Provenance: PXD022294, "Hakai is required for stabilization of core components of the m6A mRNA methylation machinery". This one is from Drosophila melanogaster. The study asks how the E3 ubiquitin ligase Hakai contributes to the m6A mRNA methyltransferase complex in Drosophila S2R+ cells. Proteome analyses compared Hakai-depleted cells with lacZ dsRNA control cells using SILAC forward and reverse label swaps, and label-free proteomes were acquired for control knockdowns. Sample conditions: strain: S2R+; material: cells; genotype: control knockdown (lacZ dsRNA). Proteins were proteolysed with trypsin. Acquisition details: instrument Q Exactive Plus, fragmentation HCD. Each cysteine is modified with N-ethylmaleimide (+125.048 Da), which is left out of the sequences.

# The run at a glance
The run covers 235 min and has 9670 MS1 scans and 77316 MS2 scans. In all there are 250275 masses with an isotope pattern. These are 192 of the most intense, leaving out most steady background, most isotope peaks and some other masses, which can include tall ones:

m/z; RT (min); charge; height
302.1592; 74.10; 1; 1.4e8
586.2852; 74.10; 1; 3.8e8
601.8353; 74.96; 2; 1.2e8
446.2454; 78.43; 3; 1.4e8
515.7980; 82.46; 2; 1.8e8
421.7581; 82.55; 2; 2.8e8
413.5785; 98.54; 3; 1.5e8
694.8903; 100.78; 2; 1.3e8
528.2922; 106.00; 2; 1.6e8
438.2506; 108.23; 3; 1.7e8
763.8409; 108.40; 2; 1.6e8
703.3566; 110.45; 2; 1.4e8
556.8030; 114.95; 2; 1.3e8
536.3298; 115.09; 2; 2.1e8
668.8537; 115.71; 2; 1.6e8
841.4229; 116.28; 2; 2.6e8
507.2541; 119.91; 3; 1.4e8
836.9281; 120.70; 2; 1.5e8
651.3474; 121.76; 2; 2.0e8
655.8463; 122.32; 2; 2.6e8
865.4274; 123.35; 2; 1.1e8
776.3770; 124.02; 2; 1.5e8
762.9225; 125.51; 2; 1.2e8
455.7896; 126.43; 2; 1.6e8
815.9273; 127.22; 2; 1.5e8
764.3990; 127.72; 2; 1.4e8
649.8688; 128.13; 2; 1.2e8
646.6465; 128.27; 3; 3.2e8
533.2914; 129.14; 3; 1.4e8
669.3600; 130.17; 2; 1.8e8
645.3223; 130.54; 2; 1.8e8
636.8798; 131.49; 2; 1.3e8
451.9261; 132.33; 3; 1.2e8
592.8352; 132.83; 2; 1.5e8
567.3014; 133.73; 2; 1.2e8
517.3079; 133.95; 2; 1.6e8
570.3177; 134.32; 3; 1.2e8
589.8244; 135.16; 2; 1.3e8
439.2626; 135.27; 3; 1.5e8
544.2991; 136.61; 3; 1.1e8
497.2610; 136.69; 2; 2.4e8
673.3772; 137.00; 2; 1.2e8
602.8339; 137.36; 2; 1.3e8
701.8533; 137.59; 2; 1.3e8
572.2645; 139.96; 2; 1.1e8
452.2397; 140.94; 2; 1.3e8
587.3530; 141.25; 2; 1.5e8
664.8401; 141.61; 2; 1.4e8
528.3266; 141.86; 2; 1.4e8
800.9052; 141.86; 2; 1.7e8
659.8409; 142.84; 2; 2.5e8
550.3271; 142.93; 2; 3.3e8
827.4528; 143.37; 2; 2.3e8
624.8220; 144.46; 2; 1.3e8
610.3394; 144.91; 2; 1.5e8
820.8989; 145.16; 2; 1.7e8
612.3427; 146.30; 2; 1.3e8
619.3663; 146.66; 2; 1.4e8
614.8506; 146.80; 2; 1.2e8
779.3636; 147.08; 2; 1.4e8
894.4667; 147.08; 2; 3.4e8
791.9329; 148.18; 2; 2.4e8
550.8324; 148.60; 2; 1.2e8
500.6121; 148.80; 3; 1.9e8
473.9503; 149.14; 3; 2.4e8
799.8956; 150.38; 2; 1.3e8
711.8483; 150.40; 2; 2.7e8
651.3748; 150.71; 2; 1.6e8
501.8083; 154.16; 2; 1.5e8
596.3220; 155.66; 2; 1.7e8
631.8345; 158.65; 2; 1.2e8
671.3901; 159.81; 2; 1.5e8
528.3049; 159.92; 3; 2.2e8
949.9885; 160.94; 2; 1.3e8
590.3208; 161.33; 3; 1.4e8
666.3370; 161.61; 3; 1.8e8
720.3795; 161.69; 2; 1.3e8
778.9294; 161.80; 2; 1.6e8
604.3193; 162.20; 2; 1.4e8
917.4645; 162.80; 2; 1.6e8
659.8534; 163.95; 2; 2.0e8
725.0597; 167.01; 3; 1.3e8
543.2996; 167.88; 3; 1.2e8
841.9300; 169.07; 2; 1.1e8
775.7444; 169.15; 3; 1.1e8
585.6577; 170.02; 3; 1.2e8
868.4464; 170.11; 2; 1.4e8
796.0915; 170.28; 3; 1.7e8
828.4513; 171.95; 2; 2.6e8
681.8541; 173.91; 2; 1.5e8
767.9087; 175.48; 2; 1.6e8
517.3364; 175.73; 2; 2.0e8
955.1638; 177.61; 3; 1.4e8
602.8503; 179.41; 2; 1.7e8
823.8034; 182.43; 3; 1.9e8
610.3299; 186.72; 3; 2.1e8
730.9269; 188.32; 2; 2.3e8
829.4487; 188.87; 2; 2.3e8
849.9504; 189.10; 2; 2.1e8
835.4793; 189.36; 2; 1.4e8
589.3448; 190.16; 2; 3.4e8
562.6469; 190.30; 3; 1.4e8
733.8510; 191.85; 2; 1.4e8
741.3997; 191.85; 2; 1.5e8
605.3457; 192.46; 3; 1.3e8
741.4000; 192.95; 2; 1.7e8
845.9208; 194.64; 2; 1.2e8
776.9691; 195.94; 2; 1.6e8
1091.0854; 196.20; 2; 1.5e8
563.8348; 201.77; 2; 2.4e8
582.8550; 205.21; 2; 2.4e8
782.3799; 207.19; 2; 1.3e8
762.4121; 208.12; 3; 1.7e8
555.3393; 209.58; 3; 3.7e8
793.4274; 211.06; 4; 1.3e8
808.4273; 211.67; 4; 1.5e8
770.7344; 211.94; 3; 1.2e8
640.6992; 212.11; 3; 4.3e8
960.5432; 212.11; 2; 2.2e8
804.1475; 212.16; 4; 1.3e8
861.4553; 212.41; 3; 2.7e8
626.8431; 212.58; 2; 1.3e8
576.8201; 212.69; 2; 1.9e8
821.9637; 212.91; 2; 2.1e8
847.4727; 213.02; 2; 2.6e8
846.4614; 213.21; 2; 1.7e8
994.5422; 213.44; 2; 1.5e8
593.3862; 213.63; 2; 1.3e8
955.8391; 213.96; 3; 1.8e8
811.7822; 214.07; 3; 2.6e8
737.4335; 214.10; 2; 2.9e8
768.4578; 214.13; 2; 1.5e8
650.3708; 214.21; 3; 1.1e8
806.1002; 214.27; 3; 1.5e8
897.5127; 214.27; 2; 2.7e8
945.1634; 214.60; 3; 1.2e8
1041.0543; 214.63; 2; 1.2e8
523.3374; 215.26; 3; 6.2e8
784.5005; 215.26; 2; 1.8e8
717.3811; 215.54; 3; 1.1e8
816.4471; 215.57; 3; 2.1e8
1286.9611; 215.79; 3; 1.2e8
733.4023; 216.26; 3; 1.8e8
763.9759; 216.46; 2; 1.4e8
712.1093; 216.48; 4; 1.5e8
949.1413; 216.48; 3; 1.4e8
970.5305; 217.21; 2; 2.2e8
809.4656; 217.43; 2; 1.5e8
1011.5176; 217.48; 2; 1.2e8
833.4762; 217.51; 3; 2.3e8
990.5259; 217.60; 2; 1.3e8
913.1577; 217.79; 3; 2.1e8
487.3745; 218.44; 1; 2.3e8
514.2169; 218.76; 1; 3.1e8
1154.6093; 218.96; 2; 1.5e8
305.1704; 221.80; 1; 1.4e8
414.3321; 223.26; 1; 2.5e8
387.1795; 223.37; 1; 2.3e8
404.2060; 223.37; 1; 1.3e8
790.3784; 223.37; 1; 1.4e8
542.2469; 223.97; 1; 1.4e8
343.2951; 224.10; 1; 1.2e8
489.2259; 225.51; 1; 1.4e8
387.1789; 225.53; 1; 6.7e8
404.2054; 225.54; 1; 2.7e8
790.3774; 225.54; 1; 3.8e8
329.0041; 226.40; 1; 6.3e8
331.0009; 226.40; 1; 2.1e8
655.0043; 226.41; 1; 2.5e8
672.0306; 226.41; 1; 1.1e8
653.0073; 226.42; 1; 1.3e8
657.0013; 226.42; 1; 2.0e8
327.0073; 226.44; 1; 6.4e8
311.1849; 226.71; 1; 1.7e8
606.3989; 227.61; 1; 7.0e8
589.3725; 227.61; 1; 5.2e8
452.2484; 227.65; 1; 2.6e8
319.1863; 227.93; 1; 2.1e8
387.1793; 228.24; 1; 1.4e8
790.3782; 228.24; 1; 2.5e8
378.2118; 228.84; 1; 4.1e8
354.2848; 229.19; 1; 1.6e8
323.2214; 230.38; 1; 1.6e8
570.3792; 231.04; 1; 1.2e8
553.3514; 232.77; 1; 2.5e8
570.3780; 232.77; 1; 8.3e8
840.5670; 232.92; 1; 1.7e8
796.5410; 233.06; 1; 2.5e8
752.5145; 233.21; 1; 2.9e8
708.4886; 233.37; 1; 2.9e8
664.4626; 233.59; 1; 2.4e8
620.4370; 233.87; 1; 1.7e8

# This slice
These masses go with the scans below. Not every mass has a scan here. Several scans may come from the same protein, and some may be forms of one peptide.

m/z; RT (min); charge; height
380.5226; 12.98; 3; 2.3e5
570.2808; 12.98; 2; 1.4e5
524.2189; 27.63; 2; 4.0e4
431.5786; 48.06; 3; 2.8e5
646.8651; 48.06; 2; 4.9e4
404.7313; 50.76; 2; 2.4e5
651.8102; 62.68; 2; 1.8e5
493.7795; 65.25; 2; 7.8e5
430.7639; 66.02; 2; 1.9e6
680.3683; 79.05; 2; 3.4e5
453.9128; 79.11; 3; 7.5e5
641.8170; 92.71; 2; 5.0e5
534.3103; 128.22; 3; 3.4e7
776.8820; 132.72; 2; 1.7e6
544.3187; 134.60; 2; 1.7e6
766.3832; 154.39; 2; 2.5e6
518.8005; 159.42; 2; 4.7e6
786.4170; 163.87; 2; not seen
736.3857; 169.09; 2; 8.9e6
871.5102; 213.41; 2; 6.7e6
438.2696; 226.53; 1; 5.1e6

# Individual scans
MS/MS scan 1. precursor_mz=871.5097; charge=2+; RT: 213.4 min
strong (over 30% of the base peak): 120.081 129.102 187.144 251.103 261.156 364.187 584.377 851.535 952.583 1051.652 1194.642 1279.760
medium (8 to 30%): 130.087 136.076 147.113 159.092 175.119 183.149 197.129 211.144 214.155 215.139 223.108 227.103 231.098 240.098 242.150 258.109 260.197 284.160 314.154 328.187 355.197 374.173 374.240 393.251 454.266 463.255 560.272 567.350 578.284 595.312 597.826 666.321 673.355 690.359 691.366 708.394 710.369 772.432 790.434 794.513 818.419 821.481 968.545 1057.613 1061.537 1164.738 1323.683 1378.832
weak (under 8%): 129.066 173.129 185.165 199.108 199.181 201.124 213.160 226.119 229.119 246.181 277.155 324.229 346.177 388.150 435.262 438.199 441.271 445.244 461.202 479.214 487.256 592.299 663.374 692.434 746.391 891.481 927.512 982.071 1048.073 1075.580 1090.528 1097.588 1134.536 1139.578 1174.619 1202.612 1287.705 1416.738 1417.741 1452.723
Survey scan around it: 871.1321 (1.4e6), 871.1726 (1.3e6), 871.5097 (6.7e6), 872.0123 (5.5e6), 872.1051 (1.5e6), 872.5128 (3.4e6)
Assignment: SYLVDLVTGPIPLINK
Certainty: 99%
Explained peaks: 129.102: y1-H2O, 130.087: y1-NH3, 136.076: Y immonium, 147.113: y1, 173.129: int VT-CO, 183.149: int PI-CO, 185.165: int LV-CO, 201.124: int VT, 211.144: int PI, 213.160: int LV, 223.108: a2, 229.119: int DL, 251.103: b2, 261.156: y2, 277.155: int YL, 324.229: int IPL, 328.187: int LVD, 346.177: b3-H2O, 355.197: int VTGP, 364.187: b3, 374.240: y3, 435.262: a4, 441.271: int LVDL, 445.244: b4-H2O, 463.255: b4, 560.272: b5-H2O, 567.350: y5-NH3, 578.284: b5, 584.377: y5, 663.374: a6, 673.355: b6-H2O, 691.366: b6, 772.432: b7-H2O, 790.434: b7, 794.513: y7, 851.535: y8, 891.481: b8, 952.583: y9, 1051.652: y10, 1164.738: y11, 1279.760: y12, 1378.832: y13

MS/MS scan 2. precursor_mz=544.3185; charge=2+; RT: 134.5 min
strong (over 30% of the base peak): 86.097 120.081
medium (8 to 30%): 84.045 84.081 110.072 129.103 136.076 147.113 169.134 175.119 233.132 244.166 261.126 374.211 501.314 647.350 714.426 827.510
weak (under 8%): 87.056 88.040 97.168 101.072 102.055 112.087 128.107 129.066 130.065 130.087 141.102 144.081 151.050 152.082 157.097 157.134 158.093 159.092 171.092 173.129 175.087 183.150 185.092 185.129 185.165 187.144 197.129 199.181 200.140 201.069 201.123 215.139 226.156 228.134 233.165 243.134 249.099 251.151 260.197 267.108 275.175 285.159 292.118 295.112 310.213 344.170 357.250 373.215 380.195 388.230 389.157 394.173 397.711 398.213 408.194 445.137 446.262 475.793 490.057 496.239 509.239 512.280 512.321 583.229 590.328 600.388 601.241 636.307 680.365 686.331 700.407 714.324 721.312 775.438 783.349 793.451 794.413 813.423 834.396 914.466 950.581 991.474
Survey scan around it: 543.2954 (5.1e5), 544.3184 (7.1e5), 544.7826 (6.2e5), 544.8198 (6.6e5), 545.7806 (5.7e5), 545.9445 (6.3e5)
Assignment: M[+15.9949]LLNVINVR
Certainty: 99%
Explained peaks: 86.097: L/I immonium, 87.056: N immonium, 112.087: R-NH3 immonium, 158.093: y1-NH3, 175.119: y1, 197.129: b2-CH4SO, 233.132: a2, 261.126: b2, 310.213: b3-CH4SO, 374.211: b3, 388.230: y3, 501.314: y4, 512.321: precursor-CH4SO^2, 600.388: y5, 700.407: b6, 714.426: y6, 827.510: y7

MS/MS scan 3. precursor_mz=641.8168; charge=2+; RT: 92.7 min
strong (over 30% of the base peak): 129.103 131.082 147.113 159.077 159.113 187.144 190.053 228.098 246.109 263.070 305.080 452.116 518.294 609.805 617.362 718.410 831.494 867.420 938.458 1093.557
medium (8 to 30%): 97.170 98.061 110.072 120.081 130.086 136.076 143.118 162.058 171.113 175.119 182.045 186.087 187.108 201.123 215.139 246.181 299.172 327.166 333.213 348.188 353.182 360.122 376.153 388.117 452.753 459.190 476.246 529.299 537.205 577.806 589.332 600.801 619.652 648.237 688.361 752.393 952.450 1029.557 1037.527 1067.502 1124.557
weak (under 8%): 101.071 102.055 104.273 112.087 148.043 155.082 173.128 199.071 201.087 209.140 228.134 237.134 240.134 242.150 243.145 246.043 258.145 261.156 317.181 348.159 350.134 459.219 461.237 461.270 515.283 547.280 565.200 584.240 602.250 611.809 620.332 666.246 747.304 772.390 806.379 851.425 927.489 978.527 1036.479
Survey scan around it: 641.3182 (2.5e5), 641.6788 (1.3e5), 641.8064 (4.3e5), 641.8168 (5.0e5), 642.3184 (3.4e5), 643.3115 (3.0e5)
Assignment: SASVADYIQSNK
Certainty: 99%
Explained peaks: 101.071: Q immonium, 129.103: y1-H2O, 130.086: y1-NH3, 131.082: a2, 136.076: Y immonium, 147.113: y1, 159.077: b2, 228.098: b3-H2O, 240.134: int ASV-H2O, 243.145: y2-H2O, 246.109: b3, 258.145: int ASV, 261.156: y2, 327.166: b4-H2O, 348.188: y3, 350.134: int ADY, 459.219: y4-NH3, 476.246: y4, 589.332: y5, 752.393: y6, 867.420: y7, 938.458: y8, 1037.527: y9, 1124.557: y10

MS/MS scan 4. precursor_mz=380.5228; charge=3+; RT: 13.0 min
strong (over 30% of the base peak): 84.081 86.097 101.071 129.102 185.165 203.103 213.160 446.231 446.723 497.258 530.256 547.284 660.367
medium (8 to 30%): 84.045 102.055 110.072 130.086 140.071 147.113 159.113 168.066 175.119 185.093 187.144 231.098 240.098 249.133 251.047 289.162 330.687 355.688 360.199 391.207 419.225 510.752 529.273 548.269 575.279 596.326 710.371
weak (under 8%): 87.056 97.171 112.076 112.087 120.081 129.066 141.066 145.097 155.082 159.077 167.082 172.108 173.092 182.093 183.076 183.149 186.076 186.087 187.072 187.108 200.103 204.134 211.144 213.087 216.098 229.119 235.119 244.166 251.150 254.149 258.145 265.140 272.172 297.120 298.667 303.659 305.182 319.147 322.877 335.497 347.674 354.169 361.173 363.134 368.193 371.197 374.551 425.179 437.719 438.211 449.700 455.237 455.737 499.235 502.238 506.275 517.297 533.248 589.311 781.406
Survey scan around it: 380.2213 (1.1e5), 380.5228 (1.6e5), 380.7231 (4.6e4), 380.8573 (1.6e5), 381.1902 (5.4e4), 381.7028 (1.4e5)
Assignment: TEQANVHANR
Certainty: 99%
Explained peaks: 84.045: E-H2O immonium, 87.056: N immonium, 101.071: Q immonium, 102.055: E immonium, 110.072: H immonium, 112.087: R-NH3 immonium, 175.119: y1, 203.103: a2, 213.087: b2-H2O, 231.098: b2, 249.133: y4^2, 289.162: y2, 298.667: y5^2, 355.688: y6^2, 360.199: y3, 391.207: y7^2, 446.723: y8-NH3^2, 455.237: y8^2, 455.737: y8^2 13C, 497.258: y4, 510.752: y9-H2O^2, 596.326: y5, 710.371: y6, 781.406: y7
Another precursor seems to contribute: VLQNTGK (2+), giving 147.113: y1, 204.134: y2, 213.160: b2, 305.182: y3, 419.225: y4, 547.284: y5, 660.367: y6

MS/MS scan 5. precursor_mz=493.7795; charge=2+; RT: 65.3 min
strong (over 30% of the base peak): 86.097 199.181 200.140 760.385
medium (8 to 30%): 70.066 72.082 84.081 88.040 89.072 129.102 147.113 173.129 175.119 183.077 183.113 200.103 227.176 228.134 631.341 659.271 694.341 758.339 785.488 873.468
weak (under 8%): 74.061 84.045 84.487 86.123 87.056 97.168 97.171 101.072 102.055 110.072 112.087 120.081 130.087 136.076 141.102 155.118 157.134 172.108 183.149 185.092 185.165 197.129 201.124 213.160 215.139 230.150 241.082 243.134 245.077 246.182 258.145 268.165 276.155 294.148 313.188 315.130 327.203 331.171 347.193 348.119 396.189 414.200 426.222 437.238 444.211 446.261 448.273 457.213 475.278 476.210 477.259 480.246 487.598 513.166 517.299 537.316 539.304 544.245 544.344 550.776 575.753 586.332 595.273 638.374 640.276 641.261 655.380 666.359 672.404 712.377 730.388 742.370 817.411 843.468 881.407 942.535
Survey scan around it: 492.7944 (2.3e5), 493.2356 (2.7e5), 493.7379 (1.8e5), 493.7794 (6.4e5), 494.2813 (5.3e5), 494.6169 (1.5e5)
Assignment: LLENAVAEK
Certainty: 99%
Explained peaks: 72.082: V immonium, 84.045: E-H2O immonium, 84.081: K-NH3 immonium, 86.097: L/I immonium, 87.056: N immonium, 102.055: E immonium, 129.102: y1-H2O, 130.087: y1-NH3, 147.113: y1, 199.181: a2, 215.139: int LE-CO, 227.176: b2, 243.134: int LE, 258.145: y2-H2O, 276.155: y2, 315.130: int ENA, 347.193: y3, 414.200: int ENAV, 437.238: y8^2, 446.261: y4, 517.299: y5, 631.341: y6, 742.370: y7-H2O, 760.385: y7, 873.468: y8
Another precursor seems to contribute: NLVDSYM[+15.9949]K (2+), giving 228.134: b2, 294.148: y2, 327.203: b3, 457.213: y3, 544.245: y4, 659.271: y5, 758.339: y6

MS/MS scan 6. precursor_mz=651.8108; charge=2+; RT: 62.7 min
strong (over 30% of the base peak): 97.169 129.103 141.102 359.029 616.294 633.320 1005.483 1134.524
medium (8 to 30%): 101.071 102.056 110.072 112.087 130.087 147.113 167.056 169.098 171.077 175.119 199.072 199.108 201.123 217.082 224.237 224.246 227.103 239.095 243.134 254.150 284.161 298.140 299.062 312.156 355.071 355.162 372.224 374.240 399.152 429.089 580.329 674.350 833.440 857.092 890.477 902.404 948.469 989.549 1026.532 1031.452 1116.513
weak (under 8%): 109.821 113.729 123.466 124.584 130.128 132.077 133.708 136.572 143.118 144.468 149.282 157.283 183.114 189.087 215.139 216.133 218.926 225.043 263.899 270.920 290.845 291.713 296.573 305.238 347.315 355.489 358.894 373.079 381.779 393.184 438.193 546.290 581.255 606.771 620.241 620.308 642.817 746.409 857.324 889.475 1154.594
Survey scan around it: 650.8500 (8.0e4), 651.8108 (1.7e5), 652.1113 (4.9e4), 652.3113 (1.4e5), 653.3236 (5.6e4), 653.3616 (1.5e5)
Assignment: APEGDSISGDNLK
Certainty: 99%
Explained peaks: 102.056: E immonium, 129.103: y1-H2O, 130.087: y1-NH3, 141.102: a2, 147.113: y1, 169.098: b2, 298.140: b3, 355.162: b4, 374.240: y3, 399.152: int PEGD, 546.290: y5, 616.294: y12^2, 633.320: y6, 746.409: y7, 833.440: y8, 948.469: y9, 1005.483: y10, 1116.513: y11-H2O, 1134.524: y11

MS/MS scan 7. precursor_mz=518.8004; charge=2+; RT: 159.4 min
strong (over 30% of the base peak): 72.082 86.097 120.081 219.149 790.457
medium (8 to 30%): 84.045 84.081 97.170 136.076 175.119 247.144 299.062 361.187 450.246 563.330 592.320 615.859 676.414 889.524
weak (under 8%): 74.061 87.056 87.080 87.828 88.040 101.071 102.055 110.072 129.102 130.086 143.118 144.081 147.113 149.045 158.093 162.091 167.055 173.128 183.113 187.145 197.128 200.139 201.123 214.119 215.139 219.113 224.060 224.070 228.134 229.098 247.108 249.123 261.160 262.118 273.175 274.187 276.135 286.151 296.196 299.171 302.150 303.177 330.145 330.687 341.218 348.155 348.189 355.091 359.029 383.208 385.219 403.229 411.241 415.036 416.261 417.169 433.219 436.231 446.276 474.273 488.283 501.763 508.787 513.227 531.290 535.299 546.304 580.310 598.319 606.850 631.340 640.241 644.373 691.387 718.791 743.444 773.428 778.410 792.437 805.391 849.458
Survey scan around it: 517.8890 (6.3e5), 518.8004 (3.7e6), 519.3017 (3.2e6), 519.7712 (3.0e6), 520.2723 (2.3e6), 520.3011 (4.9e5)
Assignment: FVNLLFQR
Certainty: 99%
Explained peaks: 72.082: V immonium, 84.045: Q-NH3 immonium, 86.097: L/I immonium, 87.056: N immonium, 101.071: Q immonium, 120.081: F immonium, 158.093: y1-NH3, 175.119: y1, 200.139: int NL-CO, 214.119: int VN, 219.149: a2, 228.134: int NL, 247.144: b2, 261.160: int LF, 276.135: int FQ, 286.151: y2-NH3, 303.177: y2, 341.218: int NLL, 361.187: b3, 433.219: y3-NH3, 446.276: a4, 450.246: y3, 474.273: b4, 488.283: int NLLF, 546.304: y4-NH3, 563.330: y4, 676.414: y5, 773.428: y6-NH3, 790.457: y6, 889.524: y7

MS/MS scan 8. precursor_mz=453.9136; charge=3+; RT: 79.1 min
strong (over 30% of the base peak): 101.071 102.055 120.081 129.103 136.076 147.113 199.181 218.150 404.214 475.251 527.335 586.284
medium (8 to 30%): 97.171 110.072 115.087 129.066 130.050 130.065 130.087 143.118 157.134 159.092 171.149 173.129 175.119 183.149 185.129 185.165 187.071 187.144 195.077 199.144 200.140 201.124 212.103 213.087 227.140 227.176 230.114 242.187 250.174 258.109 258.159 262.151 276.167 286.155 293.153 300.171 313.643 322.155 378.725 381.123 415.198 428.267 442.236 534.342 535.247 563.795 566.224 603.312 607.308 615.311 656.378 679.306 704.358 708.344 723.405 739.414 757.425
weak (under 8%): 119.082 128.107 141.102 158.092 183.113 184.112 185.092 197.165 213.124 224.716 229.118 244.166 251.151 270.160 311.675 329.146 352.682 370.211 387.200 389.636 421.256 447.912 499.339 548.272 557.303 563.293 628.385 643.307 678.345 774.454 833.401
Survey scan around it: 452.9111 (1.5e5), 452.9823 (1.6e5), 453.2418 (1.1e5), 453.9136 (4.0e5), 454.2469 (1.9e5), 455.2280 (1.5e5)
Assignment: KLWVETQAGEAK
Certainty: 99%
Explained peaks: 101.071: Q immonium, 102.055: E immonium, 129.103: y1-H2O, 130.087: y1-NH3, 147.113: y1, 159.092: W immonium, 200.140: y2-H2O, 201.124: y2-NH3, 218.150: y2, 242.187: b2, 258.109: int AGE, 293.153: y6-H2O^2, 329.146: int AGEA, 352.682: y7^2, 370.211: b6-H2O^2, 404.214: y4, 415.198: int WVE, 428.267: b3, 447.912: precursor-H2O^3, 475.251: y5, 499.339: a4, 527.335: b4, 586.284: y6-NH3, 603.312: y6, 628.385: a5, 656.378: b5, 704.358: y7, 739.414: b6-H2O, 757.425: b6, 833.401: y8

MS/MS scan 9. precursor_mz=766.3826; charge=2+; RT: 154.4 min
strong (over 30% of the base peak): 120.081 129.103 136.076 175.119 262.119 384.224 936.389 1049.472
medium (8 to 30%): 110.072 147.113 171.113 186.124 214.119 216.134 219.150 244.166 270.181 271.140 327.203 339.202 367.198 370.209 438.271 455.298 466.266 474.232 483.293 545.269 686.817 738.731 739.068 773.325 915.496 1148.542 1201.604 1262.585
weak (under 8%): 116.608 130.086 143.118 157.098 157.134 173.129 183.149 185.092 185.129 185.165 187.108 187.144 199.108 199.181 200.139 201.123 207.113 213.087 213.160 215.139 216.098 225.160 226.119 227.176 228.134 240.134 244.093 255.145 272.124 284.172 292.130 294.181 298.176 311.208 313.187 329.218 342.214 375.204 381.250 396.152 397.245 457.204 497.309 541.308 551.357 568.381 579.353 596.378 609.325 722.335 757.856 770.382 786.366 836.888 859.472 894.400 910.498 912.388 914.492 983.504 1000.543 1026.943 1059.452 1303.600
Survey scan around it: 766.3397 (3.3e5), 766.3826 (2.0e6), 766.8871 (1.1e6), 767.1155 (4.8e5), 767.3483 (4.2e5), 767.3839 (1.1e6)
Assignment: LGVNVIYCAPSDR
Certainty: 99%
Explained peaks: 129.103: int GV-CO, 136.076: Y immonium, 143.118: a2, 157.098: int GV, 171.113: b2, 175.119: y1, 185.092: int PS, 185.165: int VI-CO, 186.124: int VN-CO, 213.160: int VI, 214.119: int VN, 270.181: b3, 271.140: int GVN, 313.187: int VNV, 327.203: int NVI, 367.198: b4-NH3, 370.209: int GVNV, 384.224: b4, 455.298: a5, 457.204: y4-NH3, 466.266: b5-NH3, 474.232: y4, 483.293: b5, 545.269: y5, 568.381: a6, 579.353: b6-NH3, 596.378: b6, 773.325: y6, 936.389: y7, 1049.472: y8, 1148.542: y9, 1262.585: y10

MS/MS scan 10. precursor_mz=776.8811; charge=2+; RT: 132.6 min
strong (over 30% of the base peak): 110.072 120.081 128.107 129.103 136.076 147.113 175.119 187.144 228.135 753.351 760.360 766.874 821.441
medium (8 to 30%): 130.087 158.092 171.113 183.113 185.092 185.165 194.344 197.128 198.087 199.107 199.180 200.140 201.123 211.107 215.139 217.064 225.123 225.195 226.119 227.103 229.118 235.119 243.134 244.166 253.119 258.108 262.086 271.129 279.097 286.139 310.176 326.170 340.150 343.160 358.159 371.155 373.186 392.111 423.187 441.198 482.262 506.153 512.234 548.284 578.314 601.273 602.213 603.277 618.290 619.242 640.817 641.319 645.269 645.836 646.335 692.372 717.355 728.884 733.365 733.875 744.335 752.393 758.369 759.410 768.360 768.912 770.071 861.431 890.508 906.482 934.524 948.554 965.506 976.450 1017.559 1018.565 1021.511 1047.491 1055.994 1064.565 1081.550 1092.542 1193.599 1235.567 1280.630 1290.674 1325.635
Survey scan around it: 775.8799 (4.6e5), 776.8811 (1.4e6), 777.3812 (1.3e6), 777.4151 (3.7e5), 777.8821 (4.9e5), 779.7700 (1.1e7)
Assignment: LNDEM[+15.9949]IPEITAYK
Certainty: 99%
Explained peaks: 129.103: y1-H2O, 130.087: y1-NH3, 136.076: Y immonium, 147.113: y1, 200.140: a2, 211.107: b2-NH3, 228.135: b2, 310.176: y2, 343.160: b3, 392.111: int DEM[+15.9949], 482.262: y4, 506.153: int NDEM[+15.9949], 578.314: y5-NH3, 602.213: b5-NH3, 619.242: b5, 768.360: precursor-NH3^2, 821.441: y7, 934.524: y8, 1017.559: y9-CH4SO, 1018.565: y9-CH4SO 13C, 1081.550: y9, 1325.635: y11

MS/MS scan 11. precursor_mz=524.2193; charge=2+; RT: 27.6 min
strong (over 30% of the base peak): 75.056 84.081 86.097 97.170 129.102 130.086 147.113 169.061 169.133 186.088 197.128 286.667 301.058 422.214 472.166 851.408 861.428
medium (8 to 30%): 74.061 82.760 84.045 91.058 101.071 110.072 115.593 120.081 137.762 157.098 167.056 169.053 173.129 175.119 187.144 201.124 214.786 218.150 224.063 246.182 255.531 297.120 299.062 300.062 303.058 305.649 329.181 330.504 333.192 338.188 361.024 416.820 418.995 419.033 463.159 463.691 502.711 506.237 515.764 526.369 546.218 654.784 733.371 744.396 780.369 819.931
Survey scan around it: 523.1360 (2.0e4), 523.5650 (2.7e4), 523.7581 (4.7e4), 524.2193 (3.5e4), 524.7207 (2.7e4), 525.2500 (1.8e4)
Assignment: unassigned

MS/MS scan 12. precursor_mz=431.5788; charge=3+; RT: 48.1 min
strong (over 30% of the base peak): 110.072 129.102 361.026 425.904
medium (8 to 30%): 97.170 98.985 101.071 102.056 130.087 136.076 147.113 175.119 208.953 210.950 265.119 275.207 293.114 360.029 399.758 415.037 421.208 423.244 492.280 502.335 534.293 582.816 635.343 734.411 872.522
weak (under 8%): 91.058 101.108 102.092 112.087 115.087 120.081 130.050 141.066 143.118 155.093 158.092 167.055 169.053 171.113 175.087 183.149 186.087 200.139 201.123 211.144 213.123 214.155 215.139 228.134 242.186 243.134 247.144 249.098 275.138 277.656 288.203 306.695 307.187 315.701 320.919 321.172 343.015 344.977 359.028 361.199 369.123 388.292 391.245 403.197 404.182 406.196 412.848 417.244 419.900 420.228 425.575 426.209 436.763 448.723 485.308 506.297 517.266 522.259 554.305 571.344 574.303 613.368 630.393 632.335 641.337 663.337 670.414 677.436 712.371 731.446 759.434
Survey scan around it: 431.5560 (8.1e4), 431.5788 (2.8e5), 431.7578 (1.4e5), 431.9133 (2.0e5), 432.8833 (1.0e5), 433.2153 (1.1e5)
Assignment: KYELEQNIKK
Certainty: 99%
Explained peaks: 101.071: Q immonium, 101.108: a1, 102.056: E immonium, 129.102: y1-H2O, 130.087: y1-NH3, 136.076: Y immonium, 147.113: y1, 275.138: b2-NH3, 275.207: y2, 307.187: y5-NH3^2, 315.701: y5^2, 388.292: y3, 403.197: b3-H2O, 404.182: b3-NH3, 406.196: int YEL, 421.208: b3, 425.575: precursor-H2O^3, 425.904: precursor-NH3^3, 436.763: y7^2, 485.308: y4-NH3, 492.280: y8-H2O^2, 502.335: y4, 506.297: a4, 517.266: b4-NH3, 534.293: b4, 574.303: y9-NH3^2, 582.816: y9^2, 613.368: y5-NH3, 630.393: y5, 635.343: a5, 663.337: b5, 759.434: y6, 872.522: y7

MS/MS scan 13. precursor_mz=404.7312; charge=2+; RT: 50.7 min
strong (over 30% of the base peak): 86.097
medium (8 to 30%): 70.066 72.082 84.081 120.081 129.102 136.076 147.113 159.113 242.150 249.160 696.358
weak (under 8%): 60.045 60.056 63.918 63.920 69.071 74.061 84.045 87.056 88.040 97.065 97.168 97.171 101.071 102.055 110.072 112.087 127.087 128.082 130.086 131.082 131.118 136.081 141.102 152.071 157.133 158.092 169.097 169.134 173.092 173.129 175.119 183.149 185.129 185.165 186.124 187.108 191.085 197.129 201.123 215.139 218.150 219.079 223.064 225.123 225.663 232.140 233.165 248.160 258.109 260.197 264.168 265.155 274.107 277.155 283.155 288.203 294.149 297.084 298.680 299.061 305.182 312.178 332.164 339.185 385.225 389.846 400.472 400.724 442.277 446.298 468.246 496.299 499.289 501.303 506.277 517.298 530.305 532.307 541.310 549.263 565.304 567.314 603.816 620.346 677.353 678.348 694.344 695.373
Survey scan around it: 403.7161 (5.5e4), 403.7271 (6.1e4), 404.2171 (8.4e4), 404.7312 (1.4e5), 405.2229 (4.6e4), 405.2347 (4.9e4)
Assignment: LQVYSAK
Certainty: 99%
Explained peaks: 60.045: S immonium, 72.082: V immonium, 84.045: Q-NH3 immonium, 84.081: K-NH3 immonium, 86.097: L/I immonium, 101.071: Q immonium, 129.102: y1-H2O, 130.086: y1-NH3, 136.076: Y immonium, 147.113: y1, 201.123: y2-NH3, 218.150: y2, 225.123: b2-NH3, 242.150: b2, 305.182: y3, 339.185: y6-H2O^2, 468.246: y4, 567.314: y5, 678.348: y6-NH3, 695.373: y6

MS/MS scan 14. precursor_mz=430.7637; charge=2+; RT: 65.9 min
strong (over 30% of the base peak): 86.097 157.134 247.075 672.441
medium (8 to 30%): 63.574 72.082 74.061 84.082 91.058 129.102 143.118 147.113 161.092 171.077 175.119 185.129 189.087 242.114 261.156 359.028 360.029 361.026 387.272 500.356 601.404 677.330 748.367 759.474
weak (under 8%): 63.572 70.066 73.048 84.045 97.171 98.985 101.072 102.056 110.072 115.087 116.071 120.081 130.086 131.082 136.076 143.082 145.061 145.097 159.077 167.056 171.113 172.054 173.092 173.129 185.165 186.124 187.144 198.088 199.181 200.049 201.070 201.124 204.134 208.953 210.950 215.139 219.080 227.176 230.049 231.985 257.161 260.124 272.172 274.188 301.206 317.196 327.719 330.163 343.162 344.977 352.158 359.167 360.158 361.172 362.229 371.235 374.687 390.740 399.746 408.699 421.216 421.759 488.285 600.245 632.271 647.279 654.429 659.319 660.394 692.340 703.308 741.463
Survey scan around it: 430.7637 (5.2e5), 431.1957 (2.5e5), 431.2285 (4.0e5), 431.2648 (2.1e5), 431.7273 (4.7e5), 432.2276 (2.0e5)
Assignment: TSATIIVR
Certainty: 99%
Explained peaks: 72.082: V immonium, 74.061: a1, 86.097: L/I immonium, 131.082: int SA-CO, 145.097: int AT-CO, 159.077: int SA, 161.092: a2, 171.077: b2-H2O, 173.092: int AT, 175.119: y1, 187.144: int TI-CO, 189.087: b2, 199.181: int II-CO, 215.139: int TI, 227.176: int II, 242.114: b3-H2O, 257.161: y2-NH3, 260.124: b3, 274.188: y2, 301.206: y5^2, 327.719: y6-H2O^2, 343.162: b4-H2O, 361.172: b4, 371.235: y7-H2O^2, 387.272: y3, 421.759: precursor-H2O^2, 500.356: y4, 601.404: y5, 654.429: y6-H2O, 672.441: y6, 741.463: y7-H2O, 759.474: y7

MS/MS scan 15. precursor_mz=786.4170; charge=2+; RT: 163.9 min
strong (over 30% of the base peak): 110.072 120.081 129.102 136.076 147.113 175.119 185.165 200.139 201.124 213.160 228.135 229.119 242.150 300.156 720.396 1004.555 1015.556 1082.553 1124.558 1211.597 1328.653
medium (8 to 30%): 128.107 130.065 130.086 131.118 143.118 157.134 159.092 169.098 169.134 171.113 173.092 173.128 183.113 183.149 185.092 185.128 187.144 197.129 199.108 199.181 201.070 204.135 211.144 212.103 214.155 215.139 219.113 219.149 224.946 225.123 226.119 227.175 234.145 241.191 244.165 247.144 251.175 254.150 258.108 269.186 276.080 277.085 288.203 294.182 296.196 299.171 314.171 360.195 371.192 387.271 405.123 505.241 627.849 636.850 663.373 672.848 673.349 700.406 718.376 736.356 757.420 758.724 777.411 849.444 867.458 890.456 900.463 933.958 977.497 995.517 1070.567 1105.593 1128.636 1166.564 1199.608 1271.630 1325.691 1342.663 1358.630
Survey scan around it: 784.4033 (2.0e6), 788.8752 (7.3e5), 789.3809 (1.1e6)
Assignment: no peptide assigned

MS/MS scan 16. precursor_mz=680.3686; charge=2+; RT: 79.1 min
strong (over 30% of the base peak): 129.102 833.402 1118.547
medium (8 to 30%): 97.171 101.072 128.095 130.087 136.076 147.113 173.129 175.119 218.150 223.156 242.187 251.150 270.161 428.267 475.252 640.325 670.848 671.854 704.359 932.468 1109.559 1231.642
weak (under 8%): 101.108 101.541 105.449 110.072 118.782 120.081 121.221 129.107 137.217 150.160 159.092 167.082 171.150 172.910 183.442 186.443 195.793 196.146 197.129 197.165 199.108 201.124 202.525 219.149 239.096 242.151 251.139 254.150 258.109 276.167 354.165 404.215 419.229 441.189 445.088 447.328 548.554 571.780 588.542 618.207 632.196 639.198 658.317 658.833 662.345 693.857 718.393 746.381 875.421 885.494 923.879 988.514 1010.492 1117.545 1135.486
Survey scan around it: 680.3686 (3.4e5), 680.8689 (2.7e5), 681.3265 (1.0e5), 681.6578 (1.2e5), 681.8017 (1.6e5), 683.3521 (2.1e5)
The same neutral mass as scan 8, in a different charge state and at about the same time. Shared peaks include that scan's b2, b3, y1, y2, y4, y5, y7 and y8.
Assignment: KLWVETQAGEAK
Certainty: 99%
Explained peaks: 101.072: Q immonium, 101.108: a1, 129.102: y1-H2O, 130.087: y1-NH3, 147.113: y1, 159.092: W immonium, 201.124: y2-NH3, 218.150: y2, 242.187: b2, 258.109: int AGE, 404.215: y4, 428.267: b3, 475.252: y5, 671.854: precursor-NH3^2, 704.359: y7, 833.402: y8, 932.468: y9, 1118.547: y10, 1231.642: y11

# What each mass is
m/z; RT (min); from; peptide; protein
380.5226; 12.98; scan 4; TEQANVHANR; SMC5
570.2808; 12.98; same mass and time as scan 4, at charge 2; TEQANVHANR; SMC5
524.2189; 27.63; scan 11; unknown; -
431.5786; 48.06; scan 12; KYELEQNIKK; SMC5
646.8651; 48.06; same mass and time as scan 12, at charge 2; KYELEQNIKK; SMC5
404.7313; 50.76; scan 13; LQVYSAK; SMC5
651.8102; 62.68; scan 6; APEGDSISGDNLK; RE73786p (Q8IGK2)
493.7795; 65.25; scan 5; LLENAVAEK; SMC5
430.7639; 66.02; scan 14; TSATIIVR; SMC5
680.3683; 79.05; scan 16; KLWVETQAGEAK; SMC5
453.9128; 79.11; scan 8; KLWVETQAGEAK; SMC5
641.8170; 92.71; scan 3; SASVADYIQSNK; SMC5
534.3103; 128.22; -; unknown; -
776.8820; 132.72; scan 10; LNDEM[+15.9949]IPEITAYK; SMC5
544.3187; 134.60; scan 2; M[+15.9949]LLNVINVR; RE73786p (Q8IGK2)
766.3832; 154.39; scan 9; LGVNVIYCAPSDR; SMC5
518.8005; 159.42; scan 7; FVNLLFQR; RE73786p (Q8IGK2)
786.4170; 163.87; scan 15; unknown; -
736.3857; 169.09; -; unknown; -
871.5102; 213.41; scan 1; SYLVDLVTGPIPLINK; SMC5
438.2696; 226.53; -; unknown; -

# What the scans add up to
- Scans 1, 3, 4, 5, 8, 9, 10, 12, 13, 14 and 16: 10 peptides of Structural maintenance of chromosomes protein 5 (SMC5, Q7YU66). These scans cover residues 70-89, 184-193, 227-245, 294-302, 320-329, 393-405, 499-511 and 530-545 of its 1034 residues.
- Scans 2, 6 and 7: 3 peptides of RE73786p (CG12945, Q8IGK2). These scans cover residues 73-80 and 358-379 of its 449 residues.